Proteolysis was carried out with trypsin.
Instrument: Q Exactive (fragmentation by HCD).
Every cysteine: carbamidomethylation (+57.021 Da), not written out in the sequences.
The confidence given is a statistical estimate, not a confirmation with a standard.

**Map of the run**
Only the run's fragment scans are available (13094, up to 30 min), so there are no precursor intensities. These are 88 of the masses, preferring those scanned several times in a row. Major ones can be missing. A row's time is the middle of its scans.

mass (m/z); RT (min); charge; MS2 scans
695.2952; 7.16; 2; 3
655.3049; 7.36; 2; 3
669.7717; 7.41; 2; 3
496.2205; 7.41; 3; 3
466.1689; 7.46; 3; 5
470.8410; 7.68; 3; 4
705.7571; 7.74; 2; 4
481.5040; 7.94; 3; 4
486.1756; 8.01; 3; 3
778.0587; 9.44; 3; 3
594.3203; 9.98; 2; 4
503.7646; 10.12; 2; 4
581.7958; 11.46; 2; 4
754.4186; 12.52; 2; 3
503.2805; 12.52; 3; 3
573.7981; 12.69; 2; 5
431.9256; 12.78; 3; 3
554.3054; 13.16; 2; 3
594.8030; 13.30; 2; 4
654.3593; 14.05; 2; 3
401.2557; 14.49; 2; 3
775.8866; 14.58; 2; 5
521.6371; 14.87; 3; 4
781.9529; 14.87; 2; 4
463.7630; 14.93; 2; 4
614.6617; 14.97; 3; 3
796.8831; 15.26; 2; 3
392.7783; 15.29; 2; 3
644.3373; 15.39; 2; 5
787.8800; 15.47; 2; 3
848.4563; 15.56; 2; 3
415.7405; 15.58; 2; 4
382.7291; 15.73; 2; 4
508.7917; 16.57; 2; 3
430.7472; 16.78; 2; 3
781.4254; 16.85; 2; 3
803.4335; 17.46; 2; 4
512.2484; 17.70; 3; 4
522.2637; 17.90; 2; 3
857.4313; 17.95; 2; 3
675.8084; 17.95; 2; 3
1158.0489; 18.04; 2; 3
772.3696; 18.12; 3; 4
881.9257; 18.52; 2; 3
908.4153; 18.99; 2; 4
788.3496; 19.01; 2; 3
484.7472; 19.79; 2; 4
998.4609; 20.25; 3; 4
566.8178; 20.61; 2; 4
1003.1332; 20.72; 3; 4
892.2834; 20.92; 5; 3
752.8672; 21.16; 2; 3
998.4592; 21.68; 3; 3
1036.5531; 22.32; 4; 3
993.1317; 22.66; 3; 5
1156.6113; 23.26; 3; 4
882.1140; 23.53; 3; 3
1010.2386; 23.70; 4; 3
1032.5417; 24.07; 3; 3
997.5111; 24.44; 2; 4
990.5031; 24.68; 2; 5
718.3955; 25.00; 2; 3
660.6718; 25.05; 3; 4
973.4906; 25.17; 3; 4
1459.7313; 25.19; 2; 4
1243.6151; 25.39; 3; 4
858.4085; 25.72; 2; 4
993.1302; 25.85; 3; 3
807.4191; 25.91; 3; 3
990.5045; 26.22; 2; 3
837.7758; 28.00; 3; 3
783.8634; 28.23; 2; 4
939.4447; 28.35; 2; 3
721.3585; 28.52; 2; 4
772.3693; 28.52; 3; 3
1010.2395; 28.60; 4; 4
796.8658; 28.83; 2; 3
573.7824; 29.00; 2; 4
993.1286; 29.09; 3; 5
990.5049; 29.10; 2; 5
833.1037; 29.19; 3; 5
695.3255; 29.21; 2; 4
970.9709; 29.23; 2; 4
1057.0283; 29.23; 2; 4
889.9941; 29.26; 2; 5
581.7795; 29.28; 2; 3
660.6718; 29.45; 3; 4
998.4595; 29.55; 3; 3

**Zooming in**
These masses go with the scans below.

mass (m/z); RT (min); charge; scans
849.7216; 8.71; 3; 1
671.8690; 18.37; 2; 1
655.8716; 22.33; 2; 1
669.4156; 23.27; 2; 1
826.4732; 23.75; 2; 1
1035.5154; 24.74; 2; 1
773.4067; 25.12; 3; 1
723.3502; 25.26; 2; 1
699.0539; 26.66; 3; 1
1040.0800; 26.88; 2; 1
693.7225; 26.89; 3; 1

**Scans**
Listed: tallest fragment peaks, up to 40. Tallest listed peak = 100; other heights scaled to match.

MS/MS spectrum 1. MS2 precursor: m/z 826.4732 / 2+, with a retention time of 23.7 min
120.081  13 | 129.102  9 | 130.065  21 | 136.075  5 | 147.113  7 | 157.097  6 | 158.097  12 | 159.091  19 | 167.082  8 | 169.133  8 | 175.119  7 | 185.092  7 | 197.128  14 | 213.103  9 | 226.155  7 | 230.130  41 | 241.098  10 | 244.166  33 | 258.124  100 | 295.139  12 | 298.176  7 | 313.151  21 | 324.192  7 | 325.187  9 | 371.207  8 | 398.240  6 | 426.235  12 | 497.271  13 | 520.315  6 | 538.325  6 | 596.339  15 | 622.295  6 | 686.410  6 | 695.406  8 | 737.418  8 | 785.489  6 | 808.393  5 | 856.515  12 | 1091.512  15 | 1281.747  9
Putative peptide: WAIPSQIAVVTEIPK [almost certain, 99%]
Annotation:
120.081  13 unknown | 129.102  9 y1-H2O+ | 130.065  21 unknown | 136.075  5 unknown | 147.113  7 y1+ | 157.097  6 internal PS-CO | 158.097  12 unknown | 159.091  19 immonium W | 167.082  8 internal PS-H2O | 169.133  8 unknown | 175.119  7 unknown | 185.092  7 internal PS | 197.128  14 unknown | 213.103  9 unknown | 226.155  7 y2-H2O+ | 230.130  41 a2+ | 241.098  10 unknown | 244.166  33 y2+ | 258.124  100 b2+ | 295.139  12 internal PSQ-H2O | 298.176  7 internal IPS | 313.151  21 internal PSQ | 324.192  7 unknown | 325.187  9 unknown | 371.207  8 b3+ | 398.240  6 unknown | 426.235  12 internal IPSQ | 497.271  13 internal PSQIA | 520.315  6 unknown | 538.325  6 unknown | 596.339  15 internal PSQIAV | 622.295  6 unknown | 686.410  6 y6+ | 695.406  8 unknown | 737.418  8 unknown | 785.489  6 unknown | 808.393  5 unknown | 856.515  12 y8+ | 1091.512  15 unknown | 1281.747  9 y12+

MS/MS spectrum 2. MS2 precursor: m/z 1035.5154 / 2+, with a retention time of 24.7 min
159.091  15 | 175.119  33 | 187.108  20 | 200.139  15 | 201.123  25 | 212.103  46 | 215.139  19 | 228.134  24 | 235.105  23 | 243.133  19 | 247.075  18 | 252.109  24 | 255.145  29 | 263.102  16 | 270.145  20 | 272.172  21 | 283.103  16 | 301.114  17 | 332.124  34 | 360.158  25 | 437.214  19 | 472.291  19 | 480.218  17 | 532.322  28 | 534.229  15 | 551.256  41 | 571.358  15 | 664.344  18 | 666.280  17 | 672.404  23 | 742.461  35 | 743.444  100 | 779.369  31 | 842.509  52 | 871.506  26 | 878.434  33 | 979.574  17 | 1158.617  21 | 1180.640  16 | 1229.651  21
Putative peptide: DFSVTYQAATDEPLPLFR [highly likely, 90%]
Annotation:
159.091  15 unknown | 175.119  33 y1+ | 187.108  20 unknown | 200.139  15 unknown | 201.123  25 unknown | 212.103  46 unknown | 215.139  19 unknown | 228.134  24 unknown | 235.105  23 a2+ | 243.133  19 unknown | 247.075  18 unknown | 252.109  24 unknown | 255.145  29 unknown | 263.102  16 b2+ | 270.145  20 unknown | 272.172  21 unknown | 283.103  16 unknown | 301.114  17 unknown | 332.124  34 b3-H2O+ | 360.158  25 unknown | 437.214  19 unknown | 472.291  19 unknown | 480.218  17 unknown | 532.322  28 y4+ | 534.229  15 unknown | 551.256  41 unknown | 571.358  15 unknown | 664.344  18 unknown | 666.280  17 unknown | 672.404  23 unknown | 742.461  35 y6+ | 743.444  100 unknown | 779.369  31 unknown | 842.509  52 unknown | 871.506  26 y7+ | 878.434  33 unknown | 979.574  17 unknown | 1158.617  21 y10+ | 1180.640  16 unknown | 1229.651  21 y11+

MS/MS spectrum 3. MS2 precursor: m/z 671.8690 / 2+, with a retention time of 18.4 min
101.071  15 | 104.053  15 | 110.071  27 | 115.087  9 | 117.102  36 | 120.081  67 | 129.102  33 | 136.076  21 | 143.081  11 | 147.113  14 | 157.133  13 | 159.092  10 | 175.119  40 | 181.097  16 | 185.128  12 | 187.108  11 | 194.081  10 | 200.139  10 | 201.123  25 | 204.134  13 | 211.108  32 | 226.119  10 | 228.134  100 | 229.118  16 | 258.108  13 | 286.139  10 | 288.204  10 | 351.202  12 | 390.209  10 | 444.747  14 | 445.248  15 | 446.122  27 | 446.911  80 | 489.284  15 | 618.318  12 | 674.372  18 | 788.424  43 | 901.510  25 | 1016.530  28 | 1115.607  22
Putative peptide: VQVDLGLEVGASR [almost certain, 99%]
Annotation:
101.071  15 immonium Q | 104.053  15 unknown | 110.071  27 unknown | 115.087  9 unknown | 117.102  36 unknown | 120.081  67 unknown | 129.102  33 unknown | 136.076  21 unknown | 143.081  11 unknown | 147.113  14 unknown | 157.133  13 unknown | 159.092  10 unknown | 175.119  40 y1+ | 181.097  16 unknown | 185.128  12 unknown | 187.108  11 unknown | 194.081  10 unknown | 200.139  10 a2+ | 201.123  25 unknown | 204.134  13 unknown | 211.108  32 b2-NH3+ | 226.119  10 unknown | 228.134  100 b2+ | 229.118  16 unknown | 258.108  13 unknown | 286.139  10 internal DLG | 288.204  10 unknown | 351.202  12 unknown | 390.209  10 y4+ | 444.747  14 unknown | 445.248  15 unknown | 446.122  27 unknown | 446.911  80 unknown | 489.284  15 y5+ | 618.318  12 y6+ | 674.372  18 unknown | 788.424  43 y8+ | 901.510  25 y9+ | 1016.530  28 y10+ | 1115.607  22 y11+

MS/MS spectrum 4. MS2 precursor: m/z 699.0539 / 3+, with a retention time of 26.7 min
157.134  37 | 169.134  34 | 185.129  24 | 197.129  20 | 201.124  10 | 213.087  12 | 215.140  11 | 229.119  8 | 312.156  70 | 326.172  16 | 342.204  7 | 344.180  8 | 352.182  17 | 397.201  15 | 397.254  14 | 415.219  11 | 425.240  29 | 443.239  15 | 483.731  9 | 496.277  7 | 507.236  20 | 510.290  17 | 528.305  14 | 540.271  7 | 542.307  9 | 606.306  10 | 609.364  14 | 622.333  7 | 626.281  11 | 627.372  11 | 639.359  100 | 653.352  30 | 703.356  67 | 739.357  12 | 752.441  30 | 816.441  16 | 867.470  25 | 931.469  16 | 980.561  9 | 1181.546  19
Putative peptide: ALETLVPVDIIDLPVGM(ox)QR [almost certain, 99%]
Annotation:
157.134  37 a2+ | 169.134  34 unknown | 185.129  24 b2+ | 197.129  20 unknown | 201.124  10 unknown | 213.087  12 unknown | 215.140  11 unknown | 229.119  8 unknown | 312.156  70 internal PVD | 326.172  16 internal DLP | 342.204  7 internal DII | 344.180  8 internal LET | 352.182  17 y6++ | 397.201  15 unknown | 397.254  14 unknown | 415.219  11 b4+ | 425.240  29 internal PVDI | 443.239  15 y4-CH4SO+ | 483.731  9 unknown | 496.277  7 unknown | 507.236  20 y4+ | 510.290  17 b5-H2O+ | 528.305  14 b5+ | 540.271  7 unknown | 542.307  9 y5-CH4SO+ | 606.306  10 y5+ | 609.364  14 b6-H2O+ | 622.333  7 unknown | 626.281  11 unknown | 627.372  11 b6+ | 639.359  100 y6-CH4SO+ | 653.352  30 internal PVDIID | 703.356  67 y6+ | 739.357  12 unknown | 752.441  30 y7-CH4SO+ | 816.441  16 y7+ | 867.470  25 y8-CH4SO+ | 931.469  16 y8+ | 980.561  9 y9-CH4SO+ | 1181.546  19 unknown

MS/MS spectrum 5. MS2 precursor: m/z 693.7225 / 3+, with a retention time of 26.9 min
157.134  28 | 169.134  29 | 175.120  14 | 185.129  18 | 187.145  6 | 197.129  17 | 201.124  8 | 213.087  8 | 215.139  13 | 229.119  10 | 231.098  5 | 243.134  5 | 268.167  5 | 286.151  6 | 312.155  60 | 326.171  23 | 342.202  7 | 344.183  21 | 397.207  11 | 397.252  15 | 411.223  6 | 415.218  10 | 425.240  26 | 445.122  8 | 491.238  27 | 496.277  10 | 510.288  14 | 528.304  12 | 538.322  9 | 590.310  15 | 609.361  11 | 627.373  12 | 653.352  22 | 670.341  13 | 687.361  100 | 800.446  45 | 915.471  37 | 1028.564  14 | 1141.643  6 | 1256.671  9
Compared with scan 4, this peptide measures about 15.99 Da lighter. The peaks in common include scan 4's b2+, b4+, b5+ and b6+. Moved by the same mass, divided by the ion's charge: that scan's y4+ to 491.238, y5+ to 590.310, y6+ to 687.361, y6++ to 344.183, y7+ to 800.446.
Putative peptide: ALETLVPVDIIDLPVGMQR [almost certain, 99%]
Annotation:
157.134  28 a2+ | 169.134  29 internal VP-CO | 175.120  14 y1+ | 185.129  18 b2+ | 187.145  6 internal TL-CO | 197.129  17 internal VP | 201.124  8 internal DI-CO | 213.087  8 internal ET-H2O | 215.139  13 internal TL | 229.119  10 internal DI | 231.098  5 internal ET | 243.134  5 internal LE | 268.167  5 unknown | 286.151  6 y2-NH3+ | 312.155  60 internal PVD | 326.171  23 internal DLP | 342.202  7 internal DII | 344.183  21 y6++ | 397.207  11 b4-H2O+ | 397.252  15 unknown | 411.223  6 internal VPVD | 415.218  10 b4+ | 425.240  26 internal PVDI | 445.122  8 unknown | 491.238  27 y4+ | 496.277  10 unknown | 510.288  14 unknown | 528.304  12 b5+ | 538.322  9 internal PVDII | 590.310  15 y5+ | 609.361  11 b6-H2O+ | 627.373  12 b6+ | 653.352  22 internal PVDIID | 670.341  13 y6-NH3+ | 687.361  100 y6+ | 800.446  45 y7+ | 915.471  37 y8+ | 1028.564  14 y9+ | 1141.643  6 y10+ | 1256.671  9 y11+

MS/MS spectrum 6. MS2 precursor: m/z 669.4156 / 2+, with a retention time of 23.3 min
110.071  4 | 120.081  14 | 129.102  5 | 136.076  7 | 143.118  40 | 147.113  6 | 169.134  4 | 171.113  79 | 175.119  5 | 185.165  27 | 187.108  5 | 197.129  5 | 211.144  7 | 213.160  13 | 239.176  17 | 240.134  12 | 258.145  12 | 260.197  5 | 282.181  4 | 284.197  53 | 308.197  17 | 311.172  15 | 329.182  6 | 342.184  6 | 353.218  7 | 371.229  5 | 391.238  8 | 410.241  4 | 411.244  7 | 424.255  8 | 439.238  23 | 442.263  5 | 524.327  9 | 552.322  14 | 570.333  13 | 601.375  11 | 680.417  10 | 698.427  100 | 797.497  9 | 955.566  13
Putative peptide: AVLVSAVPPLMLK [almost certain, 99%]
Annotation:
110.071  4 unknown | 120.081  14 unknown | 129.102  5 y1-H2O+ | 136.076  7 unknown | 143.118  40 a2+ | 147.113  6 y1+ | 169.134  4 internal VP-CO | 171.113  79 b2+ | 175.119  5 unknown | 185.165  27 internal VL-CO | 187.108  5 internal VS | 197.129  5 internal VP | 211.144  7 internal PL | 213.160  13 internal VL | 239.176  17 unknown | 240.134  12 internal VSA-H2O | 258.145  12 internal VSA | 260.197  5 y2+ | 282.181  4 unknown | 284.197  53 b3+ | 308.197  17 internal PPL | 311.172  15 unknown | 329.182  6 unknown | 342.184  6 internal PLM | 353.218  7 unknown | 371.229  5 internal LVSA | 391.238  8 y3+ | 410.241  4 unknown | 411.244  7 unknown | 424.255  8 unknown | 439.238  23 internal PPLM | 442.263  5 unknown | 524.327  9 unknown | 552.322  14 internal PPLML | 570.333  13 unknown | 601.375  11 y5+ | 680.417  10 unknown | 698.427  100 y6+ | 797.497  9 y7+ | 955.566  13 y9+

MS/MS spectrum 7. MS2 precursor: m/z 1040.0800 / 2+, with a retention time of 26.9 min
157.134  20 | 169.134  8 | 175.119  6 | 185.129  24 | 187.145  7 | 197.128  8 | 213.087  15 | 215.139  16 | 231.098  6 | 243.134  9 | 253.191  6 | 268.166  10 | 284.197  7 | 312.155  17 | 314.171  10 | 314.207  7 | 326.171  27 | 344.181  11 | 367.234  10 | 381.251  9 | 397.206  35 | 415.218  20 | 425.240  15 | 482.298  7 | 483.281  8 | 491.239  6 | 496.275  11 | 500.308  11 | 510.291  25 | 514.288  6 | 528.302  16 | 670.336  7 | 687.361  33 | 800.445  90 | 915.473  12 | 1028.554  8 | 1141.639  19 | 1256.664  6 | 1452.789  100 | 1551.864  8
The same neutral mass as scan 5, in a different charge state and at about the same time. Shared peaks include that scan's y1+, y4+, y6+, y7+, y8+, y9+, y10+ and y11+.
Putative peptide: ALETLVPVDIIDLPVGMQR [almost certain, 99%]
Annotation:
157.134  20 a2+ | 169.134  8 internal VP-CO | 175.119  6 y1+ | 185.129  24 b2+ | 187.145  7 internal TL-CO | 197.128  8 internal VP | 213.087  15 internal ET-H2O | 215.139  16 internal TL | 231.098  6 internal ET | 243.134  9 internal LE | 253.191  6 unknown | 268.166  10 unknown | 284.197  7 unknown | 312.155  17 internal PVD | 314.171  10 b3+ | 314.207  7 internal TLV | 326.171  27 internal DLP | 344.181  11 internal LET | 367.234  10 internal LPVG | 381.251  9 unknown | 397.206  35 b4-H2O+ | 415.218  20 b4+ | 425.240  15 internal PVDI | 482.298  7 unknown | 483.281  8 unknown | 491.239  6 y4+ | 496.275  11 unknown | 500.308  11 a5+ | 510.291  25 b5-H2O+ | 514.288  6 unknown | 528.302  16 b5+ | 670.336  7 y6-NH3+ | 687.361  33 y6+ | 800.445  90 y7+ | 915.473  12 y8+ | 1028.554  8 y9+ | 1141.639  19 y10+ | 1256.664  6 y11+ | 1452.789  100 y13+ | 1551.864  8 y14+

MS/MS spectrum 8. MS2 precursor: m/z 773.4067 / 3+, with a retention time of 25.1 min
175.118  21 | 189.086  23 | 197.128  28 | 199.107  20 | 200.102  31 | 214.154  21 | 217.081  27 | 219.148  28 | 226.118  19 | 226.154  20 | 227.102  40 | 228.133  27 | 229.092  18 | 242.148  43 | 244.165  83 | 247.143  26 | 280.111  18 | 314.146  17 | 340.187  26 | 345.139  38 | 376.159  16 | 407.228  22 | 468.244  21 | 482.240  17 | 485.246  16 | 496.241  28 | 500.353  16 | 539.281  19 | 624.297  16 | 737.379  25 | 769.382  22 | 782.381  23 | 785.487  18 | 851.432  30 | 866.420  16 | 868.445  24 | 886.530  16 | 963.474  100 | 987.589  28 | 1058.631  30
Putative peptide: AQNALGDVVFVQLPELQAYDK [highly likely, 90%]
Annotation:
175.118  21 unknown | 189.086  23 unknown | 197.128  28 unknown | 199.107  20 unknown | 200.102  31 b2+ | 214.154  21 unknown | 217.081  27 unknown | 219.148  28 unknown | 226.118  19 unknown | 226.154  20 unknown | 227.102  40 unknown | 228.133  27 unknown | 229.092  18 unknown | 242.148  43 internal ALG | 244.165  83 unknown | 247.143  26 unknown | 280.111  18 unknown | 314.146  17 b3+ | 340.187  26 internal LPE | 345.139  38 unknown | 376.159  16 unknown | 407.228  22 unknown | 468.244  21 internal QLPE | 482.240  17 y8++ | 485.246  16 unknown | 496.241  28 y4+ | 500.353  16 unknown | 539.281  19 internal PELQA | 624.297  16 y5+ | 737.379  25 y6+ | 769.382  22 b8+ | 782.381  23 unknown | 785.487  18 unknown | 851.432  30 unknown | 866.420  16 y7+ | 868.445  24 b9+ | 886.530  16 unknown | 963.474  100 y8+ | 987.589  28 unknown | 1058.631  30 unknown

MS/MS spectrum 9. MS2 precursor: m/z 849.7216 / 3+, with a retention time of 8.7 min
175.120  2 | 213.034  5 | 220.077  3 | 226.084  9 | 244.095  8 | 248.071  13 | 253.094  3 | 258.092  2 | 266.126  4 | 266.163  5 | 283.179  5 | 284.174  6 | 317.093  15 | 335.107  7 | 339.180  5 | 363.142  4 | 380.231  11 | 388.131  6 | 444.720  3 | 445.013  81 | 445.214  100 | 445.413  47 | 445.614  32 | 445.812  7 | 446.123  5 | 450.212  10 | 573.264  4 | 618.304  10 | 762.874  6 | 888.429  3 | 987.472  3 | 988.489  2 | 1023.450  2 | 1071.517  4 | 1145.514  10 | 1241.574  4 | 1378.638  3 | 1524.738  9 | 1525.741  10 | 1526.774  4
Putative peptide: SCSAPAPSHQPPGKPCSGPAYEHK [highly likely, 90%]
Annotation:
175.120  2 unknown | 213.034  5 unknown | 220.077  3 a2+ | 226.084  9 unknown | 244.095  8 unknown | 248.071  13 b2+ | 253.094  3 unknown | 258.092  2 unknown | 266.126  4 unknown | 266.163  5 y2-H2O+ | 283.179  5 unknown | 284.174  6 y2+ | 317.093  15 b3-H2O+ | 335.107  7 b3+ | 339.180  5 unknown | 363.142  4 unknown | 380.231  11 unknown | 388.131  6 b4-H2O+ | 444.720  3 y8++ | 445.013  81 unknown | 445.214  100 unknown | 445.413  47 unknown | 445.614  32 unknown | 445.812  7 unknown | 446.123  5 unknown | 450.212  10 unknown | 573.264  4 y10++ | 618.304  10 unknown | 762.874  6 y14++ | 888.429  3 y8+ | 987.472  3 y18++ | 988.489  2 unknown | 1023.450  2 b10+ | 1071.517  4 y20++ | 1145.514  10 y10+ | 1241.574  4 unknown | 1378.638  3 unknown | 1524.738  9 y14+ | 1525.741  10 y14+ iso1 | 1526.774  4 unknown

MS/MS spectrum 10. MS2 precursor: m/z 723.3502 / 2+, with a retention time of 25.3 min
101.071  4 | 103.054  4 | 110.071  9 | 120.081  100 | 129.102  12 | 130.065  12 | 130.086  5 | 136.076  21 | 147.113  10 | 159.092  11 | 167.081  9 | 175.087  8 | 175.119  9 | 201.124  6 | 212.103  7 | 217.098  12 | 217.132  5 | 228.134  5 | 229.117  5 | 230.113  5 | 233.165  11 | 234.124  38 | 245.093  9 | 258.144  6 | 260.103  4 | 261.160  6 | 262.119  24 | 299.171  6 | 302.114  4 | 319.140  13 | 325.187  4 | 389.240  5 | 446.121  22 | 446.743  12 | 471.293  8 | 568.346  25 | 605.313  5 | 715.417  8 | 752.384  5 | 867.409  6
Putative peptide: NFGFLDFTDLEK [almost certain, 99%]
Annotation:
101.071  4 unknown | 103.054  4 unknown | 110.071  9 unknown | 120.081  100 immonium F | 129.102  12 y1-H2O+ | 130.065  12 unknown | 130.086  5 y1-NH3+ | 136.076  21 unknown | 147.113  10 y1+ | 159.092  11 unknown | 167.081  9 unknown | 175.087  8 unknown | 175.119  9 unknown | 201.124  6 internal LD-CO | 212.103  7 unknown | 217.098  12 unknown | 217.132  5 unknown | 228.134  5 unknown | 229.117  5 internal LD | 230.113  5 unknown | 233.165  11 internal FL-CO | 234.124  38 a2+ | 245.093  9 b2-NH3+ | 258.144  6 y2-H2O+ | 260.103  4 unknown | 261.160  6 internal FL | 262.119  24 b2+ | 299.171  6 unknown | 302.114  4 b3-NH3+ | 319.140  13 b3+ | 325.187  4 unknown | 389.240  5 y3+ | 446.121  22 unknown | 446.743  12 unknown | 471.293  8 unknown | 568.346  25 unknown | 605.313  5 y5+ | 715.417  8 unknown | 752.384  5 y6+ | 867.409  6 y7+

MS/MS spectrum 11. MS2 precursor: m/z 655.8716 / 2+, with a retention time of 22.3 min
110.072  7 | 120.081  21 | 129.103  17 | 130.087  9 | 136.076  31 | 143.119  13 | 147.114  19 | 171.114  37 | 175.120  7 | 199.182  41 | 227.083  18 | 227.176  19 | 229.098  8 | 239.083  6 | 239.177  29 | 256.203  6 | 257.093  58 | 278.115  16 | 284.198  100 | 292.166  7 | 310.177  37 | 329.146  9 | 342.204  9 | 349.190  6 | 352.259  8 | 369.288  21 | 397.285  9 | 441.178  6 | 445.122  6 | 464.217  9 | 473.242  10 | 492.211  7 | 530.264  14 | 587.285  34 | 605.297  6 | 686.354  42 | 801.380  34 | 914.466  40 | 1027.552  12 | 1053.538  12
Putative peptide: LGLILDVGGYYK [almost certain, 99%]
Annotation:
110.072  7 unknown | 120.081  21 unknown | 129.103  17 y1-H2O+ | 130.087  9 y1-NH3+ | 136.076  31 immonium Y | 143.119  13 a2+ | 147.114  19 y1+ | 171.114  37 b2+ | 175.120  7 unknown | 199.182  41 internal LI-CO | 227.083  18 unknown | 227.176  19 internal LI | 229.098  8 unknown | 239.083  6 unknown | 239.177  29 unknown | 256.203  6 a3+ | 257.093  58 unknown | 278.115  16 internal GGY | 284.198  100 b3+ | 292.166  7 y2-H2O+ | 310.177  37 y2+ | 329.146  9 internal DVGG | 342.204  9 internal ILD | 349.190  6 unknown | 352.259  8 unknown | 369.288  21 a4+ | 397.285  9 b4+ | 441.178  6 internal GGYY | 445.122  6 unknown | 464.217  9 unknown | 473.242  10 y3+ | 492.211  7 unknown | 530.264  14 y4+ | 587.285  34 y5+ | 605.297  6 unknown | 686.354  42 y6+ | 801.380  34 y7+ | 914.466  40 y8+ | 1027.552  12 y9+ | 1053.538  12 unknown

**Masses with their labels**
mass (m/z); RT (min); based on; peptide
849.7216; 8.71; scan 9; SCSAPAPSHQPPGKPCSGPAYEHK
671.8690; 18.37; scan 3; VQVDLGLEVGASR
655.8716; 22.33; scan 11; LGLILDVGGYYK
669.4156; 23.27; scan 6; AVLVSAVPPLMLK
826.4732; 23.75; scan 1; WAIPSQIAVVTEIPK
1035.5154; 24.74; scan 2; DFSVTYQAATDEPLPLFR
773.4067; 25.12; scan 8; AQNALGDVVFVQLPELQAYDK
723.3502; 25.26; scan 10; NFGFLDFTDLEK
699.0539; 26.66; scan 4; ALETLVPVDIIDLPVGM(ox)QR
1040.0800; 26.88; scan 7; ALETLVPVDIIDLPVGMQR
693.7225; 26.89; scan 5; ALETLVPVDIIDLPVGMQR